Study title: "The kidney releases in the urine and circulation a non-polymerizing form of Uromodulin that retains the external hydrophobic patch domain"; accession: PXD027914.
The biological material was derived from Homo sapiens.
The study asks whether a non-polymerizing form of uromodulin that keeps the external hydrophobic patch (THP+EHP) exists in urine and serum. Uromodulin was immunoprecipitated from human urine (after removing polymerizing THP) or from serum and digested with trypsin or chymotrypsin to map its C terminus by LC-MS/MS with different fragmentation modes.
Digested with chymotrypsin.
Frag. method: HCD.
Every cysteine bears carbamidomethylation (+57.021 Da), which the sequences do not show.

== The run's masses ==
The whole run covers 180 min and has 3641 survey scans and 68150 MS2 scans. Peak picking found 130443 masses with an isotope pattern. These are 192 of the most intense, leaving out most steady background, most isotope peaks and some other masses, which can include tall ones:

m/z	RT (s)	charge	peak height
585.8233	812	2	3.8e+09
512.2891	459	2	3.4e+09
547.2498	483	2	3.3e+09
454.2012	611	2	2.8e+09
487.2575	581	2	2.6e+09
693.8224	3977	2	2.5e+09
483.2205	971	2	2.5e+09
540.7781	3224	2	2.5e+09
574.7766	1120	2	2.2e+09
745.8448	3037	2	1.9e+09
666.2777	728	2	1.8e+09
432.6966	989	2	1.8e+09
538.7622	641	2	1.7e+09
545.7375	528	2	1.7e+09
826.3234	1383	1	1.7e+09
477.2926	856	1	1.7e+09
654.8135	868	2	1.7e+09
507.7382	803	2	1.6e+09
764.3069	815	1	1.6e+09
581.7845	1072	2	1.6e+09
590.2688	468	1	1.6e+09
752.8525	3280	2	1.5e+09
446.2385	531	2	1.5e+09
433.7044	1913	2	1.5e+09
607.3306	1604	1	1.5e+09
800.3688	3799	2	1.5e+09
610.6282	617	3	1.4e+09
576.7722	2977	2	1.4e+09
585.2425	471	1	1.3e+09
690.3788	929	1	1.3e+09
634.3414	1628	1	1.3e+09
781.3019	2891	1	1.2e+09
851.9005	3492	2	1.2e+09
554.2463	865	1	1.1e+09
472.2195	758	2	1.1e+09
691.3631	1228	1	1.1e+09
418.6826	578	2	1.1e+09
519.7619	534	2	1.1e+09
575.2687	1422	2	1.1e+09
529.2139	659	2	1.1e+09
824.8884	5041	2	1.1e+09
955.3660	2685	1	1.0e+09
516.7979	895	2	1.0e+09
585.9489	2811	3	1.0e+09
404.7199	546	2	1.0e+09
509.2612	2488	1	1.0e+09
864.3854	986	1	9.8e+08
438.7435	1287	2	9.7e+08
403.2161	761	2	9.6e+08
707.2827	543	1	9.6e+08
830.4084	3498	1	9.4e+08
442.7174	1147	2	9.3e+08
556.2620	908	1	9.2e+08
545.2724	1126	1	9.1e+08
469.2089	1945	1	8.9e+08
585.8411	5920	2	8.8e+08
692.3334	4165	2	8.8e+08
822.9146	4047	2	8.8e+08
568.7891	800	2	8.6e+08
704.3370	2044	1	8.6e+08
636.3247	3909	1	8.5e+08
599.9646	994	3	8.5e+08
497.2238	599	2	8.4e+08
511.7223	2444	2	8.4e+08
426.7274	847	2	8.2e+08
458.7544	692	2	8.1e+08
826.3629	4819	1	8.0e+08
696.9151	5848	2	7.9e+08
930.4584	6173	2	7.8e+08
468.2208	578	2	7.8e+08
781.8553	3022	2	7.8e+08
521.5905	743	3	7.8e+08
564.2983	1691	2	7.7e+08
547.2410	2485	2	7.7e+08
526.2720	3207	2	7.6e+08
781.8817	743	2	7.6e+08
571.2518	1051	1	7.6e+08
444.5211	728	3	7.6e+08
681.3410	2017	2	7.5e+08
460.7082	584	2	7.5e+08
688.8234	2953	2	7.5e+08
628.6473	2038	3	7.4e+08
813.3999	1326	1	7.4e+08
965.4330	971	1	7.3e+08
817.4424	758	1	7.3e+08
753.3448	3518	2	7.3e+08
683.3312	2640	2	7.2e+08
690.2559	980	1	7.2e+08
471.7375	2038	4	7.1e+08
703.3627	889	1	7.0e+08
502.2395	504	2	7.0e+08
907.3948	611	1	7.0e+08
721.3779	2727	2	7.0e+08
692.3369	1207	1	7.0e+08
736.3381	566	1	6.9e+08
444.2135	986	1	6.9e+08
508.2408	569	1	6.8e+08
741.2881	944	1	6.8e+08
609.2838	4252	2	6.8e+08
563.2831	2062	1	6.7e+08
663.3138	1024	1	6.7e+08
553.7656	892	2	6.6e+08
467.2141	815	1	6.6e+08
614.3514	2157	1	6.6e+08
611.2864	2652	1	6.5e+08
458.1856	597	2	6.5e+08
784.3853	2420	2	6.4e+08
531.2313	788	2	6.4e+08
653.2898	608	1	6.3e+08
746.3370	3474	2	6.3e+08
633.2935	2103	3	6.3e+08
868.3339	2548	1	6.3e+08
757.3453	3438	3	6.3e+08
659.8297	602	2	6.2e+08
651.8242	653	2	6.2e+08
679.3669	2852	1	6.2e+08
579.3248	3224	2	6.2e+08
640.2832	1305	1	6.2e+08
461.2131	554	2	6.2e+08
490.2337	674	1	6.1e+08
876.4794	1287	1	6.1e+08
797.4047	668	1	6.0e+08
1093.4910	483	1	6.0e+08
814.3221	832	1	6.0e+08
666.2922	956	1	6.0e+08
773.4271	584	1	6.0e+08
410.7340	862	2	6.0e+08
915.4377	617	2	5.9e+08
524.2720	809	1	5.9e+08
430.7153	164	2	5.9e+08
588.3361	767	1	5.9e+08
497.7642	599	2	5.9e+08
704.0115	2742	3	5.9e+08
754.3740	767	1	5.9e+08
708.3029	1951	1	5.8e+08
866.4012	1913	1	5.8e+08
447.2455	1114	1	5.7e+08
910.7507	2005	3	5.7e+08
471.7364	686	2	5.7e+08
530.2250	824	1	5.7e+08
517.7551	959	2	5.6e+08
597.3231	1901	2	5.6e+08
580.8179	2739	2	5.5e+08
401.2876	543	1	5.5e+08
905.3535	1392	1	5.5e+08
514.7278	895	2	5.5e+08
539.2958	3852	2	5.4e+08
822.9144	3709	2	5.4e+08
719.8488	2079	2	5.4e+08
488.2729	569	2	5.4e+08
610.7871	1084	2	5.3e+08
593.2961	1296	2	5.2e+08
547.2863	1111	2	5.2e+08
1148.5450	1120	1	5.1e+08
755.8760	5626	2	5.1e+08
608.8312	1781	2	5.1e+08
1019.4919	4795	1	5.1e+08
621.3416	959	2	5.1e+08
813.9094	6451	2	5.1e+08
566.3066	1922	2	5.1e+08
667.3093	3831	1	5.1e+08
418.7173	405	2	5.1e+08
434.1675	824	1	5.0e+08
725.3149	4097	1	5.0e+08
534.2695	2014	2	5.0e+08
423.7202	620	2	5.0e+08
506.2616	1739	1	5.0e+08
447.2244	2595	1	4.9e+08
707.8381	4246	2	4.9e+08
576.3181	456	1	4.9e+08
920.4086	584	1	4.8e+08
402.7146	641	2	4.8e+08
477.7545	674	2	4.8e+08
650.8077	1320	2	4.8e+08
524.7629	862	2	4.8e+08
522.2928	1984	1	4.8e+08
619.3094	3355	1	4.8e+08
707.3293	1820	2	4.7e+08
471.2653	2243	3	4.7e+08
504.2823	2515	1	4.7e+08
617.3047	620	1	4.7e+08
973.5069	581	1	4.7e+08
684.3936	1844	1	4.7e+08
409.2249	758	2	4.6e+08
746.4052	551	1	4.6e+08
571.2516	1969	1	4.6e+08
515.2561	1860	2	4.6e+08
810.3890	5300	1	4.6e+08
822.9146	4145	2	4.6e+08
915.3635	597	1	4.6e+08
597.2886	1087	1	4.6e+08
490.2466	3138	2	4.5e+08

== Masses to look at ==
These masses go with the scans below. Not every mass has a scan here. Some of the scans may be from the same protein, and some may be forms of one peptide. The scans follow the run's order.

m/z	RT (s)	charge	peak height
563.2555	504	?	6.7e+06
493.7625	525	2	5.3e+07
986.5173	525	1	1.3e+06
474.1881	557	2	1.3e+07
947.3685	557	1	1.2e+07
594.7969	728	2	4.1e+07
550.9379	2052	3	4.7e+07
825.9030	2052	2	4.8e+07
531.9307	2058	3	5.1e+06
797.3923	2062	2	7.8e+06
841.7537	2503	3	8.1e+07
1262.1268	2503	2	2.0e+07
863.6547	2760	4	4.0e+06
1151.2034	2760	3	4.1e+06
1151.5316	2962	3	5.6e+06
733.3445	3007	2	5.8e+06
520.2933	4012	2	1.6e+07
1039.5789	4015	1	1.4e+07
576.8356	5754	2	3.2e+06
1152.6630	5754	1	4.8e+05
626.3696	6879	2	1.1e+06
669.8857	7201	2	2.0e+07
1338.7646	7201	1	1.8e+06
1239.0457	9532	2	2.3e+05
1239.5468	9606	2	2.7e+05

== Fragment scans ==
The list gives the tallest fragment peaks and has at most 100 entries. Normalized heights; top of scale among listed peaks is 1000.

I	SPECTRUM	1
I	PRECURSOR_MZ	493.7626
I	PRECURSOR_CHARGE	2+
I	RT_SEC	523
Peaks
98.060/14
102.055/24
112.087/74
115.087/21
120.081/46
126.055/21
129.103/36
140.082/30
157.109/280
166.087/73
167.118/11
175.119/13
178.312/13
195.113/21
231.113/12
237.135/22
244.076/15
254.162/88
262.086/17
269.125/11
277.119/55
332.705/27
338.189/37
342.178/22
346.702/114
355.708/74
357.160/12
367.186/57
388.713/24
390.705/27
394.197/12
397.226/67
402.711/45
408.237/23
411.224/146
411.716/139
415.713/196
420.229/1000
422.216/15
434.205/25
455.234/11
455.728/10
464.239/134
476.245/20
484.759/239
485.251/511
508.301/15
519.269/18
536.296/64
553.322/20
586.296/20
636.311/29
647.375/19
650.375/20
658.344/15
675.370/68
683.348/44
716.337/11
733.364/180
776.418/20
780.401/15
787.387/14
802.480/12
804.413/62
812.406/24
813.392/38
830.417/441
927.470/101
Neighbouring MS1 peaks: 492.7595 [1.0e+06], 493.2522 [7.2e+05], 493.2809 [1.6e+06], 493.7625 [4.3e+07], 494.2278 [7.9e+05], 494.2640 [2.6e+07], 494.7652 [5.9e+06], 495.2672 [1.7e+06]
Fragment ions: 166.09: y1; 636.31: y5; 733.36: y6; 367.19: y6++; 830.42: y7; 415.71: y7++; 254.16: b2; 408.24: b4; 536.30: b5; 346.70: b6++; 411.22: b7++; 277.12: y2-H2O; 434.21: y3-NH3; 716.34: y6-NH3; 812.41: y7-H2O; 813.39: y7-NH3; 237.14: b2-NH3; 519.27: b5-NH3; 675.37: b6-NH3; 338.19: b6-NH3++; 804.41: b7-NH3; 402.71: b7-NH3++; 508.30: a5; 484.76: prec-H2O++; 485.25: prec-NH3++; 167.12: int PP-CO; 195.11: int PP; 102.06: immonium E; 112.09: immonium R-NH3; 120.08: immonium F
Proposed peptides:
1. RPPGQREF: very high, 99%

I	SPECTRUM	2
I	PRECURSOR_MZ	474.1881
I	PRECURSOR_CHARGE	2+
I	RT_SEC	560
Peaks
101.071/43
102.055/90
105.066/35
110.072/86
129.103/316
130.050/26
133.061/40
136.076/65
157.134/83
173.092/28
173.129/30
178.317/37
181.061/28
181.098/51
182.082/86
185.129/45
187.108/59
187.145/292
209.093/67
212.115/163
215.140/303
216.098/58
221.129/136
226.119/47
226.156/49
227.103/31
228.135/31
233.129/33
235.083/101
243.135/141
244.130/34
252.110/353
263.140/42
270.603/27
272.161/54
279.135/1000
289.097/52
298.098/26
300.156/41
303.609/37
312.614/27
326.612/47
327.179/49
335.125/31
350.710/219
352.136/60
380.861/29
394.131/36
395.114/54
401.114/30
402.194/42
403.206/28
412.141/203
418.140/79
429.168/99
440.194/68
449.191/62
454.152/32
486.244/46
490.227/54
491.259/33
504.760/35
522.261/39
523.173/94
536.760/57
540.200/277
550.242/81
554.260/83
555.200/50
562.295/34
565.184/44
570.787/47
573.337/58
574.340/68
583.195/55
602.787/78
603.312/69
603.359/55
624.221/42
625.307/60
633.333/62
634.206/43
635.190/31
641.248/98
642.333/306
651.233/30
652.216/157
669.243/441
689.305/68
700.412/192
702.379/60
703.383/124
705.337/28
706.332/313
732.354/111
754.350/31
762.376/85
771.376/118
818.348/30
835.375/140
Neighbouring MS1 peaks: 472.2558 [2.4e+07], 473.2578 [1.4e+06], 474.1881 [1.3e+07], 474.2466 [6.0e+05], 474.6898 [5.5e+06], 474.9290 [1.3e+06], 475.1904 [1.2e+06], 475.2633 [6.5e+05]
Fragment ions: 182.08: y1; 279.14: y2; 252.11: b2; 412.14: b3; 540.20: b4; 270.60: b4++; 669.24: b5; 335.13: b5++; 235.08: b2-NH3; 394.13: b3-H2O; 395.11: b3-NH3; 523.17: b4-NH3; 651.23: b5-H2O; 652.22: b5-NH3; 326.61: b5-NH3++; 641.25: a5; 418.14: int CQE; 555.20: int HCQE; 101.07: immonium Q; 102.06: immonium E; 110.07: immonium H; 136.08: immonium Y
Proposed peptides:
1. NHCQEPY: very high, 99%

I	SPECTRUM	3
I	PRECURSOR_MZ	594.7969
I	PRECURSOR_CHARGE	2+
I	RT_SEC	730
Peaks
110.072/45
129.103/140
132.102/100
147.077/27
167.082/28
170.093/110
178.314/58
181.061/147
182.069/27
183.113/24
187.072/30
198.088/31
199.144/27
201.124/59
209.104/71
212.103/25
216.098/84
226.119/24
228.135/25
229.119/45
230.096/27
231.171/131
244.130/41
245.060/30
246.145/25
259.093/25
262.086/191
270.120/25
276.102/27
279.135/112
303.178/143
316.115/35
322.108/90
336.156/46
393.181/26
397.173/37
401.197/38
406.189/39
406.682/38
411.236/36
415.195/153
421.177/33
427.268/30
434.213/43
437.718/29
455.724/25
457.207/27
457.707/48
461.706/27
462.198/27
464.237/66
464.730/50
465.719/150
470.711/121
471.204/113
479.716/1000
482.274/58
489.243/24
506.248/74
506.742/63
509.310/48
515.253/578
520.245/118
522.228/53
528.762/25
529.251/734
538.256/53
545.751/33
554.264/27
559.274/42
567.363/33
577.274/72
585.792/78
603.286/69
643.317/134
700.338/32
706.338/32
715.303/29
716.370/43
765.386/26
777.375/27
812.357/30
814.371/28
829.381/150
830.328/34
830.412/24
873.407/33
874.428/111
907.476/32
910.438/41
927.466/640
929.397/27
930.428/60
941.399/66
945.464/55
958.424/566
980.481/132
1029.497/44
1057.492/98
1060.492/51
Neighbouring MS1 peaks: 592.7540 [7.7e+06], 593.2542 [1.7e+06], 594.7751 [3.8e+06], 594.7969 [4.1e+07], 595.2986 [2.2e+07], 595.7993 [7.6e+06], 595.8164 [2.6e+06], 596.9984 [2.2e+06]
Fragment ions: 132.10: y1; 231.17: y2; 945.46: y8; 1060.49: y9; 244.13: b2; 643.32: b5; 700.34: b6; 829.38: b7; 415.20: b7++; 958.42: b8; 479.72: b8++; 1057.49: b9; 529.25: b9++; 226.12: b2-H2O; 812.36: b7-NH3; 406.19: b7-H2O++; 406.68: b7-NH3++; 941.40: b8-NH3; 470.71: b8-H2O++; 471.20: b8-NH3++; 520.25: b9-H2O++; 930.43: a8; 1029.50: a9; 585.79: prec-H2O++; 187.07: int GE; 201.12: int EV-CO; 229.12: int EV; 259.09: int EE; 316.12: int GEE
Proposed peptides:
1. KDRQDGEEVL: very high, 99%

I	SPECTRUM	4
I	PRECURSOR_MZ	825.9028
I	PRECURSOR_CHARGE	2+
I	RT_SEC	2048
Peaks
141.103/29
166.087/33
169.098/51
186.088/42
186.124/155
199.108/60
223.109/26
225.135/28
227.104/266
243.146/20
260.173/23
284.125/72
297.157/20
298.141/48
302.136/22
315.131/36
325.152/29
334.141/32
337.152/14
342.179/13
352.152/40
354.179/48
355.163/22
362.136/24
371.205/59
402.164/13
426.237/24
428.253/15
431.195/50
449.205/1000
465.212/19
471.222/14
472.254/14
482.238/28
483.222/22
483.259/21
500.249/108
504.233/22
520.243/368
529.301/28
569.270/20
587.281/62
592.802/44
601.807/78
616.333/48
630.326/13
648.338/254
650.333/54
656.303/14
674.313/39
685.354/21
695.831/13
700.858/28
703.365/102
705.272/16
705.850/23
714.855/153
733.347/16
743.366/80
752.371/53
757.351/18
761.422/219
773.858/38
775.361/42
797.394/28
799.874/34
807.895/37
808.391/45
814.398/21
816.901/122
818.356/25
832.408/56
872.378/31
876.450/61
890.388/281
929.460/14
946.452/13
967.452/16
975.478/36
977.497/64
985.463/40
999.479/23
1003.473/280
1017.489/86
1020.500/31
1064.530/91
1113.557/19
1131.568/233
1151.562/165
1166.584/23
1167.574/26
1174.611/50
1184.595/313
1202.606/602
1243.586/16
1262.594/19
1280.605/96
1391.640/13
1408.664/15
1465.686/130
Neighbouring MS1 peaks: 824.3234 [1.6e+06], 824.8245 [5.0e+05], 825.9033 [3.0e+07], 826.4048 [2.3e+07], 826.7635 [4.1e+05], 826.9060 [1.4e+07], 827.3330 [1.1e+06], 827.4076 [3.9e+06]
Fragment ions: 166.09: y1; 223.11: y2; 352.15: y3; 449.21: y4; 520.24: y5; 648.34: y6; 761.42: y7; 876.45: y8; 977.50: y9; 1064.53: y10; 1151.56: y11; 1280.61: y12; 1408.66: y13; 1465.69: y14; 733.35: y14++; 797.39: y15++; 186.12: b2; 243.15: b3; 371.21: b4; 500.25: b5; 587.28: b6; 674.31: b7; 775.36: b8; 890.39: b9; 1003.47: b10; 1131.57: b11; 1202.61: b12; 601.81: b12++; 650.33: b13++; 714.86: b14++; 743.37: b15++; 334.14: y3-H2O; 431.20: y4-H2O; 630.33: y6-H2O; 1262.59: y12-H2O; 1391.64: y13-NH3; 695.83: y13-H2O++; 169.10: b2-NH3; 225.14: b3-H2O; 354.18: b4-NH3; 482.24: b5-H2O; 483.22: b5-NH3; 569.27: b6-H2O; 656.30: b7-H2O; 757.35: b8-H2O; 872.38: b9-H2O; 985.46: b10-H2O; 1113.56: b11-H2O; 1184.60: b12-H2O; 592.80: b12-H2O++; 705.85: b14-H2O++; 472.25: a5; 975.48: a10; 1174.61: a12; 816.90: prec-H2O++; 186.09: int GQ; 199.11: int PE-CO; 227.10: int PE; 284.13: int PEG; 298.14: int APE; 315.13: int GQE; 355.16: int APEG; 402.16: int GQES; 426.24: int KAPE; 428.25: int DIKA
Proposed peptides:
1. GKGQESSTDIKAPEGF: very high, 99%

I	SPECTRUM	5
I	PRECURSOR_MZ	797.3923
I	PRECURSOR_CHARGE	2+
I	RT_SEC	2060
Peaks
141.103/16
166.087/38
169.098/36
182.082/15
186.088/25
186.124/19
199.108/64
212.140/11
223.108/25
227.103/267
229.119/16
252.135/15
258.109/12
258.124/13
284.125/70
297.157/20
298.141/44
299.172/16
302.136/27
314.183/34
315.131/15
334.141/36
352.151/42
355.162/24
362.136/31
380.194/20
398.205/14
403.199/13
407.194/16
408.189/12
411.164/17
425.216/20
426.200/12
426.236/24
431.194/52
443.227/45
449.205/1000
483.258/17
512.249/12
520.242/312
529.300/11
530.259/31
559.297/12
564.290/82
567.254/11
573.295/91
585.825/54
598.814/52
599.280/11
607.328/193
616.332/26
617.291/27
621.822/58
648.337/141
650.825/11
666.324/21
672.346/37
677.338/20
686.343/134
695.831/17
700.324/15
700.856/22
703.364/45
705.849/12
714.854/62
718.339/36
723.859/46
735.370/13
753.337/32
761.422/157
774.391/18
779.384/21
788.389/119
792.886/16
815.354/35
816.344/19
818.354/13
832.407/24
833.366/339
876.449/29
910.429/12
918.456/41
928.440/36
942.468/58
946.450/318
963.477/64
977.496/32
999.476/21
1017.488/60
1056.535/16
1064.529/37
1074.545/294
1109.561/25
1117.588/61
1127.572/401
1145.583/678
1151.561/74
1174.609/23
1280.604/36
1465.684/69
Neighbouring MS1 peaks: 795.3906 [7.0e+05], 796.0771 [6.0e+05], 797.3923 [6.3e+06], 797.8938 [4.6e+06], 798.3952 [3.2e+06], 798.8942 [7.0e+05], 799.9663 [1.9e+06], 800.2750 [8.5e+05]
Against scan 4, this peptide measures about 57.02 Da lighter. The peaks in common include scan 4's y6, y7, y8, y9, y10, y11, y12 and y14. Moved by the same mass: scan 4's b3 to 186.12 (b2 here), b4 to 314.18 (b3 here), b5 to 443.23 (b4 here), b6 to 530.26 (b5 here), b7 to 617.29 (b6 here).
Fragment ions: 166.09: y1; 223.11: y2; 352.15: y3; 449.21: y4; 520.24: y5; 648.34: y6; 761.42: y7; 876.45: y8; 977.50: y9; 1064.53: y10; 1151.56: y11; 1280.60: y12; 1465.68: y14; 186.12: b2; 314.18: b3; 443.23: b4; 530.26: b5; 617.29: b6; 718.34: b7; 833.37: b8; 946.45: b9; 1074.55: b10; 1145.58: b11; 573.30: b11++; 621.82: b12++; 686.34: b13++; 714.85: b14++; 334.14: y3-H2O; 431.19: y4-H2O; 695.83: y13-H2O++; 169.10: b2-NH3; 297.16: b3-NH3; 425.22: b4-H2O; 426.20: b4-NH3; 512.25: b5-H2O; 599.28: b6-H2O; 700.32: b7-H2O; 815.35: b8-H2O; 816.34: b8-NH3; 928.44: b9-H2O; 1056.54: b10-H2O; 1127.57: b11-H2O; 564.29: b11-H2O++; 677.34: b13-H2O++; 705.85: b14-H2O++; 918.46: a9; 1117.59: a11; 788.39: prec-H2O++; 186.09: int GQ; 199.11: int PE-CO; 227.10: int PE; 229.12: int DI; 258.11: int QE; 284.13: int PEG; 298.14: int APE; 315.13: int GQE; 355.16: int APEG; 426.24: int KAPE
Proposed peptides:
1. KGQESSTDIKAPEGF: very high, 99%

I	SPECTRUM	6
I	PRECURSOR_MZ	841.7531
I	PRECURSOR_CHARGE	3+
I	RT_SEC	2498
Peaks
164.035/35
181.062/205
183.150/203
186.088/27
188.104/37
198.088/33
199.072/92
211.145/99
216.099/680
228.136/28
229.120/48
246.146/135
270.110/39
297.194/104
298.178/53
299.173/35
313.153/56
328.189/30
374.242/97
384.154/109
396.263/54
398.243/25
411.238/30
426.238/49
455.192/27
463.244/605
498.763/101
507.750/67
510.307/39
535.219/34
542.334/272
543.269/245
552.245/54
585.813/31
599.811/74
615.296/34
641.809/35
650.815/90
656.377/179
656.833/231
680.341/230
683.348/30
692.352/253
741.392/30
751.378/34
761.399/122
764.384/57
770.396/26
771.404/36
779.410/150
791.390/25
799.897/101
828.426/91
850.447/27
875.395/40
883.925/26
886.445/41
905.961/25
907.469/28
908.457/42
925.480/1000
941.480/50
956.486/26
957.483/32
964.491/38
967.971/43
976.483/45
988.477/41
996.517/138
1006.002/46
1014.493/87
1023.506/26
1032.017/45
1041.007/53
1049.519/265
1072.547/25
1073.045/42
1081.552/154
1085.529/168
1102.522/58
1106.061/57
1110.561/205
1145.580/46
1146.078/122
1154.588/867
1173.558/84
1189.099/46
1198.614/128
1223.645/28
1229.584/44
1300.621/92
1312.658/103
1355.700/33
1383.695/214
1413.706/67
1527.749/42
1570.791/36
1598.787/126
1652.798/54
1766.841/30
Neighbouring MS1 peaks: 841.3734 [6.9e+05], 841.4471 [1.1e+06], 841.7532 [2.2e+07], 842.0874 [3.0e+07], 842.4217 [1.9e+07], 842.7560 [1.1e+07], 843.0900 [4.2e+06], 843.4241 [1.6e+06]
Fragment ions: 246.15: y2; 374.24: y3; 542.33: y5; 656.38: y6; 771.40: y7; 828.43: y8; 925.48: y9; 463.24: y9++; 996.52: y10; 498.76: y10++; 1110.56: y11; 1223.65: y12; 905.96: y18++; 941.48: y19++; 1006.00: y20++; 1049.52: y21++; 1106.06: y22++; 1154.59: y23++; 216.10: b2; 313.15: b3; 426.24: b4; 956.49: b9; 1229.58: b12; 615.30: b12++; 1300.62: b13; 650.82: b13++; 1413.71: b14; 1527.75: b15; 764.38: b15++; 1598.79: b16; 799.90: b16++; 1189.10: b24++; 228.14: y2-H2O; 229.12: y2-NH3; 907.47: y9-H2O; 908.46: y9-NH3; 1041.01: y21-NH3++; 1145.58: y23-H2O++; 1146.08: y23-NH3++; 198.09: b2-H2O; 199.07: b2-NH3; 641.81: b13-H2O++; 791.39: b16-NH3++; 188.10: a2; 398.24: a4; 1570.79: a16; 183.15: int PI-CO; 186.09: int NA; 211.15: int PI; 270.11: int PGD; 297.19: int PAK; 298.18: int PIS; 299.17: int AIN; 384.15: int PGDN; 396.26: int PAKV; 411.24: int NPAK; 552.25: int PGDNPA; 957.48: b9 isotope
Proposed peptides:
1. SQPISEASRGSEAINAPGDNPAKVQ: very high, 99%

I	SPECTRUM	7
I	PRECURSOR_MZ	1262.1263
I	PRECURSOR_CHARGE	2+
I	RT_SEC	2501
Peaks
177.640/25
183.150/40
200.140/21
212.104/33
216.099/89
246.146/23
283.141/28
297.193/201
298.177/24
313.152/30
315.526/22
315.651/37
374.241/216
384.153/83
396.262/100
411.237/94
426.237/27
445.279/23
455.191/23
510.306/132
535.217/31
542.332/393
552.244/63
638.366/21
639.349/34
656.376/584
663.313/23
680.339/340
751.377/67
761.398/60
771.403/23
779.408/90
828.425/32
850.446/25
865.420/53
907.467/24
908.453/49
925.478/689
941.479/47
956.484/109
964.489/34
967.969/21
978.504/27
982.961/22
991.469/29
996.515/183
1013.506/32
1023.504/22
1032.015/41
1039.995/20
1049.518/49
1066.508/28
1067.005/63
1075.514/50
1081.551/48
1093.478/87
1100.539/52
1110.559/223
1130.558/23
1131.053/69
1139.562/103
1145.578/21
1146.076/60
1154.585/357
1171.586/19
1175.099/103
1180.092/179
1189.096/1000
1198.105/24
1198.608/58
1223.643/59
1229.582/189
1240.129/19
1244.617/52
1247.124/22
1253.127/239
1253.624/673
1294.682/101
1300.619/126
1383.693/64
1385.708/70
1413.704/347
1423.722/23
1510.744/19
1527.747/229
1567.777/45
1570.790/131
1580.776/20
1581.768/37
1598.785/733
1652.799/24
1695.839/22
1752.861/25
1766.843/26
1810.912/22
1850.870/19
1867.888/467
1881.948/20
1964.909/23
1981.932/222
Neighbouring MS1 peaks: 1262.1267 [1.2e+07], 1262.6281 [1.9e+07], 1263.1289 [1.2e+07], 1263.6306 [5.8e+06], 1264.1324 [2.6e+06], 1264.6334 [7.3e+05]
Same neutral mass as scan 6, at another charge and at about the same time. The peaks in common include scan 6's y8, y9, y10, y11, y12, y19++, y21++ and y23++.
Fragment ions: 246.15: y2; 374.24: y3; 445.28: y4; 542.33: y5; 656.38: y6; 771.40: y7; 828.43: y8; 925.48: y9; 996.52: y10; 1110.56: y11; 1223.64: y12; 1294.68: y13; 1423.72: y14; 1510.74: y15; 1567.78: y16; 1810.91: y18; 1881.95: y19; 941.48: y19++; 1049.52: y21++; 1154.59: y23++; 216.10: b2; 313.15: b3; 426.24: b4; 956.48: b9; 1013.51: b10; 1100.54: b11; 1229.58: b12; 1300.62: b13; 1413.70: b14; 1527.75: b15; 1598.79: b16; 1695.84: b17; 1752.86: b18; 1867.89: b19; 1981.93: b20; 991.47: b20++; 1040.00: b21++; 1075.51: b22++; 1139.56: b23++; 1189.10: b24++; 639.35: y6-NH3; 907.47: y9-H2O; 908.45: y9-NH3; 978.50: y10-H2O; 1145.58: y23-H2O++; 1146.08: y23-NH3++; 1580.78: b16-H2O; 1581.77: b16-NH3; 1850.87: b19-NH3; 1964.91: b20-NH3; 982.96: b20-NH3++; 1066.51: b22-H2O++; 1067.01: b22-NH3++; 1130.56: b23-H2O++; 1131.05: b23-NH3++; 1180.09: b24-H2O++; 1385.71: a14; 1570.79: a16; 1253.13: prec-H2O++; 1253.62: prec-NH3++; 200.14: int AK; 212.10: int NP; 283.14: int NAP; 297.19: int PAK; 298.18: int PIS; 384.15: int PGDN; 396.26: int PAKV; 411.24: int NPAK; 552.24: int PGDNPA
Proposed peptides:
1. SQPISEASRGSEAINAPGDNPAKVQ: very high, 99%

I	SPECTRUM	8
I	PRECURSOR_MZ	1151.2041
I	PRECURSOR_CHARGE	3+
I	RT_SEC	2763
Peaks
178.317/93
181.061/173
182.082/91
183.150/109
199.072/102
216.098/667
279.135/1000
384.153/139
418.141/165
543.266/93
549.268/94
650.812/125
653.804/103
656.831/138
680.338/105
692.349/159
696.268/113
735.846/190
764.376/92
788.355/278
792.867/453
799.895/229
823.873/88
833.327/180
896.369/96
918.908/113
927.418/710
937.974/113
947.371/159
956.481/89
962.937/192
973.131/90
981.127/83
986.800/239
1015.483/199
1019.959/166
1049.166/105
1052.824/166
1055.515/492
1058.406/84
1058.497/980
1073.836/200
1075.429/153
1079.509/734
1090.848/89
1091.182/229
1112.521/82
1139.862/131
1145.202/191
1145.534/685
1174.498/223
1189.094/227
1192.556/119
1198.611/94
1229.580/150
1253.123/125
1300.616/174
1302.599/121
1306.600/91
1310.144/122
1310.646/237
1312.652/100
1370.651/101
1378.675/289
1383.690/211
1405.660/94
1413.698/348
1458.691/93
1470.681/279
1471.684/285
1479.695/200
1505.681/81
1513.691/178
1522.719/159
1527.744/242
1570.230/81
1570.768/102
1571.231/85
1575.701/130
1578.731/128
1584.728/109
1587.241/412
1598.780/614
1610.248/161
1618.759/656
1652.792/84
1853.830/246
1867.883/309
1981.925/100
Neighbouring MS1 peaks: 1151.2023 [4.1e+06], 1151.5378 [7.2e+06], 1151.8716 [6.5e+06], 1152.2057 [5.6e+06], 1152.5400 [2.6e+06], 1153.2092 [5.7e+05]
Compared with scan 7, the neutral mass is about 928.35 Da heavier. Recurring here: scan 7's b12, b13, b14, b15, b16, b19, b20 and b24++. Moved by the same mass: scan 7's y2 to 1174.50 (y9 here), y3 to 1302.60 (y10 here), y5 to 1470.68 (y12 here), y6 to 1584.73 (y13 here), y9 to 1853.83 (y16 here).
Fragment ions: 182.08: y1; 279.14: y2; 696.27: y5; 833.33: y6; 947.37: y7; 1075.43: y8; 1174.50: y9; 1302.60: y10; 1470.68: y12; 735.85: y12++; 1584.73: y13; 792.87: y13++; 1853.83: y16; 927.42: y16++; 962.94: y17++; 1019.96: y18++; 1405.66: y26++; 1513.69: y28++; 1570.23: y29++; 1618.76: y30++; 1079.51: y30+++; 216.10: b2; 956.48: b9; 1229.58: b12; 1300.62: b13; 650.81: b13++; 1413.70: b14; 1527.74: b15; 764.38: b15++; 1598.78: b16; 799.90: b16++; 1867.88: b19; 1981.93: b20; 1189.09: b24++; 1253.12: b25++; 1310.14: b26++; 1378.68: b27++; 1458.69: b28++; 1522.72: b29++; 1587.24: b30++; 1058.41: y8-NH3; 918.91: y16-NH3++; 1610.25: y30-NH3++; 199.07: b2-NH3; 1578.73: b30-NH3++; 1145.20: prec-H2O+++; 1145.53: prec-NH3+++; 384.15: int PGDN; 418.14: int CQE; 1310.65: b26++ isotope; 1471.68: y12 isotope
Proposed peptides:
1. SQPISEASRGSEAINAPGDNPAKVQNHCQEPY: very high, 99%

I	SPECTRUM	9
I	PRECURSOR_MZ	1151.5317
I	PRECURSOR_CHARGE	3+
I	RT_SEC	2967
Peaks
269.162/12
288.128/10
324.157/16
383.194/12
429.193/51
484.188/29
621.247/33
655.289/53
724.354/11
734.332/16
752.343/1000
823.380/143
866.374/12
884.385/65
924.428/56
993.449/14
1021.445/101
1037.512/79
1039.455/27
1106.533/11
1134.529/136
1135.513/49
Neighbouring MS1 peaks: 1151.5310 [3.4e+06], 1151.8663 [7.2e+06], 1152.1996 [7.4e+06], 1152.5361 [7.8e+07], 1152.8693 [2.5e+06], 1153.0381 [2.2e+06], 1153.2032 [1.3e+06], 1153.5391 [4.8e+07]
Fragment ions: none made
Proposed peptides:
1. SQPISEASRGSEAIN(+0.98)APGDNPAKVQNHCQEPY: very low, 15%
2. SQPISEASRGSEAINAPGDNPAKVQN(+0.98)HCQEPY: very low, 15%
3. SQPISEASRGSEAINAPGDN(+0.98)PAKVQNHCQEPY: very low, 10%

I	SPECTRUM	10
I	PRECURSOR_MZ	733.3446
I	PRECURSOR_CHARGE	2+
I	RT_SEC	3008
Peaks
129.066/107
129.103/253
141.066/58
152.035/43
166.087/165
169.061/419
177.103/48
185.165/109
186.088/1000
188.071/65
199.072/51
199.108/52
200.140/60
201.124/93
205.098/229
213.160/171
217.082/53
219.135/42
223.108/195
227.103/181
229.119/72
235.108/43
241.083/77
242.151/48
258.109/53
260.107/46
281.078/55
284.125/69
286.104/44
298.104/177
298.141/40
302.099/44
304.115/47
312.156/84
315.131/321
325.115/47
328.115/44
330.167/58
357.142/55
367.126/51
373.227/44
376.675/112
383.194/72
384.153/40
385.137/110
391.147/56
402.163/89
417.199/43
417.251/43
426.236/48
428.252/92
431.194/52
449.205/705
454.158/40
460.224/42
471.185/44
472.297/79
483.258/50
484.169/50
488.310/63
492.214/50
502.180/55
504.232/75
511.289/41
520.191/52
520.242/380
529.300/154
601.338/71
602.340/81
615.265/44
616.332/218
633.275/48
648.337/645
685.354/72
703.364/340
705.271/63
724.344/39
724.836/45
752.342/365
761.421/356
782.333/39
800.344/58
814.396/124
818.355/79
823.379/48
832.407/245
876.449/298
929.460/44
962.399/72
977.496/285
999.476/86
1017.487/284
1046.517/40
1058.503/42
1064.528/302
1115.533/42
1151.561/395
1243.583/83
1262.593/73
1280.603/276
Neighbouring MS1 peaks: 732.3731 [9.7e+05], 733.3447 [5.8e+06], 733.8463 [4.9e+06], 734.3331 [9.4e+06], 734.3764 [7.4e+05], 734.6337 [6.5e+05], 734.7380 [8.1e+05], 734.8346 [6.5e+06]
Against scan 5, the neutral mass is about 128.10 Da lighter. Shared peaks include scan 5's y5, y6, y7, y8, y9, y10, y11 and y12. Shifted by that mass: that scan's b3 to 186.09 (b2 here), b4 to 315.13 (b3 here), b5 to 402.16 (b4 here), b8 to 705.27 (b7 here), b9 to 818.36 (b8 here).
Fragment ions: 166.09: y1; 223.11: y2; 449.21: y4; 520.24: y5; 648.34: y6; 761.42: y7; 876.45: y8; 977.50: y9; 1064.53: y10; 1151.56: y11; 1280.60: y12; 186.09: b2; 315.13: b3; 402.16: b4; 705.27: b7; 818.36: b8; 1017.49: b10; 1243.58: b12; 205.10: y2-H2O; 431.19: y4-H2O; 1046.52: y10-H2O; 1262.59: y12-H2O; 169.06: b2-NH3; 298.10: b3-NH3; 384.15: b4-H2O; 385.14: b4-NH3; 471.19: b5-H2O; 800.34: b8-H2O; 999.48: b10-H2O; 724.34: prec-H2O++; 724.84: prec-NH3++; 199.07: int ES-H2O; 199.11: int PE-CO; 200.14: int KA; 201.12: int DI-CO; 217.08: int ES; 227.10: int PE; 229.12: int DI; 258.11: int QE; 284.13: int PEG; 286.10: int ESS-H2O; 298.14: int APE; 304.12: int ESS; 312.16: int TDI-H2O; 330.17: int TDI; 391.15: int SSTD; 417.20: int STDI; 426.24: int KAPE; 428.25: int DIKA
Proposed peptides:
1. GQESSTDIKAPEGF: very high, 99%

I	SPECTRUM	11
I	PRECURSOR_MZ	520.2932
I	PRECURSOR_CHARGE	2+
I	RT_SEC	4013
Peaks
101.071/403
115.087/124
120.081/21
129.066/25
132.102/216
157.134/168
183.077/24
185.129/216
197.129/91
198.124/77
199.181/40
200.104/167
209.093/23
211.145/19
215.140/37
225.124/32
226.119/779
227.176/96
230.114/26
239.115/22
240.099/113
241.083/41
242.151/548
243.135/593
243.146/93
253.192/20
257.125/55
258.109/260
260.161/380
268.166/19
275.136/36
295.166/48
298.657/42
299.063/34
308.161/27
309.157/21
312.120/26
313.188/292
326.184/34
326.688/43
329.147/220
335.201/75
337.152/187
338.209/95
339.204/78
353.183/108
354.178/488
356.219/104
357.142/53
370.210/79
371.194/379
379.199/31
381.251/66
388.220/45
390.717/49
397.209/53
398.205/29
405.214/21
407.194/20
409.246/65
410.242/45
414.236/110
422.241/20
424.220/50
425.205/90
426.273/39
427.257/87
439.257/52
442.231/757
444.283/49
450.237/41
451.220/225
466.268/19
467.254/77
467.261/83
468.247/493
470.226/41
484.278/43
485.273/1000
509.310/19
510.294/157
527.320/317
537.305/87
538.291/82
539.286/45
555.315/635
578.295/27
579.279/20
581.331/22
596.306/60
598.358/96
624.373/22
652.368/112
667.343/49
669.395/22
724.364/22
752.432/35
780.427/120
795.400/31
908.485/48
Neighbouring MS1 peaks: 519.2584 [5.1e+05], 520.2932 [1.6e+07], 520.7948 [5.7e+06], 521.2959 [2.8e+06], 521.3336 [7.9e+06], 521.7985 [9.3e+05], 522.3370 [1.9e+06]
Fragment ions: 132.10: y1; 260.16: y2; 388.22: y3; 485.27: y4; 598.36: y5; 185.13: b2; 313.19: b3; 442.23: b4; 555.32: b5; 652.37: b6; 780.43: b7; 908.49: b8; 242.15: y2-H2O; 243.14: y2-NH3; 370.21: y3-H2O; 371.19: y3-NH3; 467.26: y4-H2O; 468.25: y4-NH3; 581.33: y5-NH3; 424.22: b4-H2O; 425.21: b4-NH3; 537.31: b5-H2O; 538.29: b5-NH3; 157.13: a2; 414.24: a4; 527.32: a5; 624.37: a6; 752.43: a7; 198.12: int PQ-CO; 200.10: int AQ; 211.15: int LP; 226.12: int PQ; 230.11: int QE-CO; 240.10: int QE-H2O; 257.13: int QQ; 258.11: int QE; 329.15: int AQE; 339.20: int LPQ; 354.18: int PQQ; 101.07: immonium Q
Proposed peptides:
1. LAQELPQQL: very high, 99%

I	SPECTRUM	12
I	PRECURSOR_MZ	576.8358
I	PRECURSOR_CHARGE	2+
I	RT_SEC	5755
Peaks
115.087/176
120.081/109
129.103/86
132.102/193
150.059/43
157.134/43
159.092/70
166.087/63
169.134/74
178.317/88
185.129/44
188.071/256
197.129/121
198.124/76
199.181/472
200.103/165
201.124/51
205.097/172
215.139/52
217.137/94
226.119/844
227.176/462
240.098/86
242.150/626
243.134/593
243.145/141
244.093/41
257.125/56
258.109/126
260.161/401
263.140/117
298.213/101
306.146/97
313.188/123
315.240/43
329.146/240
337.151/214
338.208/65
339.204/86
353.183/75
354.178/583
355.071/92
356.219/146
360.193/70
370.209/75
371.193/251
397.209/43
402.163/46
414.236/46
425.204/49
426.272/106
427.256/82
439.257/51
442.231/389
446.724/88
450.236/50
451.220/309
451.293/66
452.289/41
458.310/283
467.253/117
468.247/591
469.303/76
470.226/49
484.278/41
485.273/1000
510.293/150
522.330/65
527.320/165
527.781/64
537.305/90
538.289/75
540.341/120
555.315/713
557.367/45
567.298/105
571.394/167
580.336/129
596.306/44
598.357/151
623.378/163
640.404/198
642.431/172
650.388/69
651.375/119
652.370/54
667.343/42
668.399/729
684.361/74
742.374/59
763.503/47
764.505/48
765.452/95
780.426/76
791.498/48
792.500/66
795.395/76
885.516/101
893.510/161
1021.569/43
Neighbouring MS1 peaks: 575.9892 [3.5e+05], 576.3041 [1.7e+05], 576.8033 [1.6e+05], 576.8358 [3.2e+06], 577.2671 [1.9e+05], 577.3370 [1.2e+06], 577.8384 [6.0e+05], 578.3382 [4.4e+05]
Against scan 11, this peptide measures about 113.09 Da heavier. Recurring here: scan 11's y1, y2, y4 and y5. Shifted by that mass: that scan's b2 to 298.21 (b3 here), b3 to 426.27 (b4 here), b4 to 555.32 (b5 here), b5 to 668.40 (b6 here), b6 to 765.45 (b7 here).
Fragment ions: 132.10: y1; 260.16: y2; 485.27: y4; 598.36: y5; 227.18: b2; 298.21: b3; 426.27: b4; 555.32: b5; 668.40: b6; 765.45: b7; 893.51: b8; 1021.57: b9; 242.15: y2-H2O; 243.13: y2-NH3; 370.21: y3-H2O; 371.19: y3-NH3; 468.25: y4-NH3; 537.31: b5-H2O; 538.29: b5-NH3; 650.39: b6-H2O; 651.38: b6-NH3; 199.18: a2; 527.32: a5; 640.40: a6; 313.19: int LAQ; 329.15: int AQE; 339.20: int LPQ; 354.18: int PQQ; 442.23: int LAQE
Proposed peptides:
1. LLAQELPQQL: very high, 99%

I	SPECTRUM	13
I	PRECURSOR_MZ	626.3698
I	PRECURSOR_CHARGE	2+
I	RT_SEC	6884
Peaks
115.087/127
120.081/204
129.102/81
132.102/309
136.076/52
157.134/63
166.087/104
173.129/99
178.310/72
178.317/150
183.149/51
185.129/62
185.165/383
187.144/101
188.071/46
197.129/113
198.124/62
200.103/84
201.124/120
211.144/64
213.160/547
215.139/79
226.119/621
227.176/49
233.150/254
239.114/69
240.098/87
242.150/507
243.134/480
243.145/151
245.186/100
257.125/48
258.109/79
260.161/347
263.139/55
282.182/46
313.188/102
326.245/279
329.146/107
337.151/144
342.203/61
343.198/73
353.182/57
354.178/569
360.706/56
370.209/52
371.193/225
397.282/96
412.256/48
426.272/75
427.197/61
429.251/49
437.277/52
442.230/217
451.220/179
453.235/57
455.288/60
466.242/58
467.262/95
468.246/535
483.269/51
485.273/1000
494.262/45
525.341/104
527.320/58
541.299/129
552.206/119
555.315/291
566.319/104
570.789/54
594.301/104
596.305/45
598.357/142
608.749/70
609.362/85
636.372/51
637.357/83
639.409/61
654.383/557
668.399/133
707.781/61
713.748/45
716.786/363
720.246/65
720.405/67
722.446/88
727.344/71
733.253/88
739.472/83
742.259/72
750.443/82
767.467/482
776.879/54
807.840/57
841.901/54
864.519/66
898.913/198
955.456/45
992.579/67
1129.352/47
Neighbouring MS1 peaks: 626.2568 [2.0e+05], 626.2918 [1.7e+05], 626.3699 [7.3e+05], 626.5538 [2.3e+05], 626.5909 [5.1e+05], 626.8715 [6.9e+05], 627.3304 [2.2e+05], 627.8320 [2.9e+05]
Relative to scan 12, this peptide measures about 99.07 Da heavier. Recurring here: that scan's y1, y2, y4 and y5. Moved by the same mass: scan 12's b2 to 326.25 (b3 here), b3 to 397.28 (b4 here), b4 to 525.34 (b5 here), b5 to 654.38 (b6 here), b6 to 767.47 (b7 here).
Fragment ions: 132.10: y1; 260.16: y2; 485.27: y4; 598.36: y5; 213.16: b2; 326.25: b3; 397.28: b4; 525.34: b5; 654.38: b6; 767.47: b7; 864.52: b8; 992.58: b9; 242.15: y2-H2O; 243.13: y2-NH3; 370.21: y3-H2O; 371.19: y3-NH3; 467.26: y4-H2O; 468.25: y4-NH3; 636.37: b6-H2O; 637.36: b6-NH3; 750.44: b7-NH3; 185.17: a2; 739.47: a7; 313.19: int LAQ; 329.15: int AQE; 354.18: int PQQ; 426.27: int LLAQ; 442.23: int LAQE
Proposed peptides:
1. VLLAQELPQQL: very high, 99%

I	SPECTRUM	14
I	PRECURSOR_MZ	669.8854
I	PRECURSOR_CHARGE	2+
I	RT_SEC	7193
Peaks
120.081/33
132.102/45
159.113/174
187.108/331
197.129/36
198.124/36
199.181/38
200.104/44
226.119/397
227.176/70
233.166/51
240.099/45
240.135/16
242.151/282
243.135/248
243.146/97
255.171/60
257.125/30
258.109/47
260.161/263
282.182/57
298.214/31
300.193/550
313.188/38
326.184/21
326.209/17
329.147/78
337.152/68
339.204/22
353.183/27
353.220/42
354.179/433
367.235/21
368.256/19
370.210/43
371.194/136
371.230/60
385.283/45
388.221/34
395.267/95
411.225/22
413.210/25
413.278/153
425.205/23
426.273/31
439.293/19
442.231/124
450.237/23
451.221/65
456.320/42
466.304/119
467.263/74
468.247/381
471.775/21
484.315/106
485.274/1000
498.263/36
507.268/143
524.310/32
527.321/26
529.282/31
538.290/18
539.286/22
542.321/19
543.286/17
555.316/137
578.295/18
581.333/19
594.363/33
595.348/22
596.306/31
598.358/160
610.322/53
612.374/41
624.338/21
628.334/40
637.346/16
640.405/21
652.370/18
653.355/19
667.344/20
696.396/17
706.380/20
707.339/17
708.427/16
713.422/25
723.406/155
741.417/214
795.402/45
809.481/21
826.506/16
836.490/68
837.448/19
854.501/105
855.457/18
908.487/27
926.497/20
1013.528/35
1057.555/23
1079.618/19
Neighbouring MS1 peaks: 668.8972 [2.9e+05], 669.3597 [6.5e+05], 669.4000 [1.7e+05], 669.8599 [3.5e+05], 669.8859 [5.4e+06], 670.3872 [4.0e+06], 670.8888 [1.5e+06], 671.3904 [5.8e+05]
Compared with scan 13, this peptide measures about 87.03 Da heavier. Shared peaks include that scan's y1, y2, y4 and y5. Shifted by that mass: that scan's b2 to 300.19 (b3 here), b3 to 413.28 (b4 here), b4 to 484.32 (b5 here), b5 to 612.37 (b6 here), b6 to 741.42 (b7 here).
Fragment ions: 132.10: y1; 260.16: y2; 388.22: y3; 485.27: y4; 598.36: y5; 855.46: y7; 926.50: y8; 187.11: b2; 300.19: b3; 413.28: b4; 484.32: b5; 612.37: b6; 741.42: b7; 854.50: b8; 1079.62: b10; 242.15: y2-H2O; 243.14: y2-NH3; 370.21: y3-H2O; 371.19: y3-NH3; 467.26: y4-H2O; 468.25: y4-NH3; 581.33: y5-NH3; 837.45: y7-H2O; 908.49: y8-H2O; 282.18: b3-H2O; 395.27: b4-H2O; 466.30: b5-H2O; 594.36: b6-H2O; 595.35: b6-NH3; 723.41: b7-H2O; 836.49: b8-H2O; 159.11: a2; 385.28: a4; 456.32: a5; 713.42: a7; 826.51: a8; 198.12: int PQ-CO; 199.18: int LL-CO; 200.10: int AQ; 226.12: int PQ; 227.18: int LL; 240.10: int QE-H2O; 257.13: int QQ; 258.11: int QE; 298.21: int LLA; 313.19: int LAQ; 329.15: int AQE; 339.20: int LPQ; 354.18: int PQQ; 426.27: int LLAQ; 442.23: int LAQE
Proposed peptides:
1. SVLLAQELPQQL: very high, 99%

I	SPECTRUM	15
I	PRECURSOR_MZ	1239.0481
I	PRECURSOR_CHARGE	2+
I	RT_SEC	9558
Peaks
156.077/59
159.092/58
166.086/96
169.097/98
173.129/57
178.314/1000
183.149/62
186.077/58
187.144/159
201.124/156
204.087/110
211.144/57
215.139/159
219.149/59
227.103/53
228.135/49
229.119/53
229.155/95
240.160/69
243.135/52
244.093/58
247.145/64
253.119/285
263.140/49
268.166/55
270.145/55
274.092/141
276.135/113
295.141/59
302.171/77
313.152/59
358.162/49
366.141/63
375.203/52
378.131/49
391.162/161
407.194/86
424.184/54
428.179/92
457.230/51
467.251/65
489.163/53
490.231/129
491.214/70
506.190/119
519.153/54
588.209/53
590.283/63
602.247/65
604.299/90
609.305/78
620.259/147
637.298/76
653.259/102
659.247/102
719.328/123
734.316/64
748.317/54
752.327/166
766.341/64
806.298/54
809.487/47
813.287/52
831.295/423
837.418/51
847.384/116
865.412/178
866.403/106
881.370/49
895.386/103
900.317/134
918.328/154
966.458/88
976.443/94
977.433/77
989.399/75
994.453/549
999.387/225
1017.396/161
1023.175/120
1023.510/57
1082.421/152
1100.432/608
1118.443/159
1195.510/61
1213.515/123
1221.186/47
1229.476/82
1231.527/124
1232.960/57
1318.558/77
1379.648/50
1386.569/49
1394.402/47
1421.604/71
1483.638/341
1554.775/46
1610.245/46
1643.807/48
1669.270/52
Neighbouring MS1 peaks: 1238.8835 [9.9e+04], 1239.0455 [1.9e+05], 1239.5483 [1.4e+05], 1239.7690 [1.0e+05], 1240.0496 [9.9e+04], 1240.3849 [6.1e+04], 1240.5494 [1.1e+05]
Fragment ions: 166.09: y1; 253.12: y2; 467.25: y4; 1483.64: y14; 247.15: b2; 375.20: b3; 490.23: b4; 637.30: b5; 752.33: b6; 865.41: b7; 994.45: b8; 734.32: b6-H2O; 976.44: b8-H2O; 977.43: b8-NH3; 219.15: a2; 609.31: a5; 837.42: a7; 966.46: a8; 244.09: int AGD; 295.14: int PSQ-H2O; 302.17: int TIS; 313.15: int PSQ; 358.16: int DLE; 378.13: int DFD; 391.16: int FQD; 428.18: int PSQD; 491.21: int DFDL; 506.19: int QDFD; 588.21: int PSQDC; 659.25: int PSQDCA
Proposed peptides:
1. VFQDFDLEPSQDCAGDSVTISF: very high, 99%

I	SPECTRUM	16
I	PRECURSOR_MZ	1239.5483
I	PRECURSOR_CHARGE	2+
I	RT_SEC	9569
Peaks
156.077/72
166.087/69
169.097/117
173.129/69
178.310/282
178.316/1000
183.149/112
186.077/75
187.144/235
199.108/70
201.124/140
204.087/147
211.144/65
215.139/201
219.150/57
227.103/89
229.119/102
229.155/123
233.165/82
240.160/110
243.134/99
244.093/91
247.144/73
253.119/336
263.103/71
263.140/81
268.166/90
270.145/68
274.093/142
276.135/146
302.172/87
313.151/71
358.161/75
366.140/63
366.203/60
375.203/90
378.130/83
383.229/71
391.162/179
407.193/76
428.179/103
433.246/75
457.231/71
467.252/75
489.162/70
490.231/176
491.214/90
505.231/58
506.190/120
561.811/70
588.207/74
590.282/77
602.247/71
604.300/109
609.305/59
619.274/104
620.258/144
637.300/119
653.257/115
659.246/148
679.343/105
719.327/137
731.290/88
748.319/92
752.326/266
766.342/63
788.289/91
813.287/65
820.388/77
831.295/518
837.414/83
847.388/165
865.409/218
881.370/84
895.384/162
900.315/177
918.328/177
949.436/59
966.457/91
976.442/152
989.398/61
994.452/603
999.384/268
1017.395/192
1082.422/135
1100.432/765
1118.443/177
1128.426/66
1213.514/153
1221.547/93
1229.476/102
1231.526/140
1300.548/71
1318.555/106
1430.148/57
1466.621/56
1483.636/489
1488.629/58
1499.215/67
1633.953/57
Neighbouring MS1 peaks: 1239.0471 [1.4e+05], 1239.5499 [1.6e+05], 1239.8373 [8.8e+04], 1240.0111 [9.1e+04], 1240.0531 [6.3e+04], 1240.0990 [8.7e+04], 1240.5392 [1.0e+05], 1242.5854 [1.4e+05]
Fragment ions: 166.09: y1; 253.12: y2; 366.20: y3; 467.25: y4; 1483.64: y14; 247.14: b2; 375.20: b3; 490.23: b4; 637.30: b5; 752.33: b6; 865.41: b7; 994.45: b8; 1466.62: y14-NH3; 976.44: b8-H2O; 219.15: a2; 609.31: a5; 837.41: a7; 966.46: a8; 244.09: int AGD; 302.17: int TIS; 313.15: int PSQ; 358.16: int DLE; 378.13: int DFD; 391.16: int FQD; 428.18: int PSQD; 491.21: int DFDL; 505.23: int FDLE; 506.19: int QDFD; 588.21: int PSQDC; 659.25: int PSQDCA
Proposed peptides:
1. VFQDFDLEPSQDCAGDSVTISF at M+1: very high, 99%

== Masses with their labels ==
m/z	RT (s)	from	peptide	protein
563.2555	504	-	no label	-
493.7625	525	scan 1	RPPGQREF	C1RL
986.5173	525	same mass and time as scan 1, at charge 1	RPPGQREF	C1RL
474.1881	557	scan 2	NHCQEPY	C1RL
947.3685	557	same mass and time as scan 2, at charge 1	NHCQEPY	C1RL
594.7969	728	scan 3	KDRQDGEEVL	C1RL
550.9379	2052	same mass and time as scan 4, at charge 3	GKGQESSTDIKAPEGF	C1RL
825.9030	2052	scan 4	GKGQESSTDIKAPEGF	C1RL
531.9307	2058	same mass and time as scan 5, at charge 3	KGQESSTDIKAPEGF	C1RL
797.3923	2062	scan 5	KGQESSTDIKAPEGF	C1RL
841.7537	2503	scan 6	SQPISEASRGSEAINAPGDNPAKVQ	C1RL
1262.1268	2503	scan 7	SQPISEASRGSEAINAPGDNPAKVQ	C1RL
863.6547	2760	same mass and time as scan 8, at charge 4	SQPISEASRGSEAINAPGDNPAKVQNHCQEPY	C1RL
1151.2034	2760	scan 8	SQPISEASRGSEAINAPGDNPAKVQNHCQEPY	C1RL
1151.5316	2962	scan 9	SQPISEASRGSEAIN(+0.98)APGDNPAKVQNHCQEPY (only a guess)	C1RL, if the peptide is right
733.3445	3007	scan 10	GQESSTDIKAPEGF	C1RL
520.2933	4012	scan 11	LAQELPQQL	C1RL
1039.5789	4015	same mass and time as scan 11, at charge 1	LAQELPQQL	C1RL
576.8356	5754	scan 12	LLAQELPQQL	C1RL
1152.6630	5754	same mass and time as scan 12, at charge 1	LLAQELPQQL	C1RL
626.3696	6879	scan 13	VLLAQELPQQL	C1RL
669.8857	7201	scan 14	SVLLAQELPQQL	C1RL
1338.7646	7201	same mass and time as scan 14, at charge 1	SVLLAQELPQQL	C1RL
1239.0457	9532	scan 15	VFQDFDLEPSQDCAGDSVTISF	C1RL
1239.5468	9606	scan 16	VFQDFDLEPSQDCAGDSVTISF at M+1	C1RL

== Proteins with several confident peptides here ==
- Scans 1, 2, 3, 4, 5, 6, 7, 8, 10, 11, 12, 13, 14, 15 and 16: 13 peptides of Complement C1r subcomponent-like protein (C1RL, Q9NZP8). These scans cover residues 41-52, 62-77, 82-103, 121-128, 168-199 and 217-226 of its 487 residues. Scan 9 may belong here too.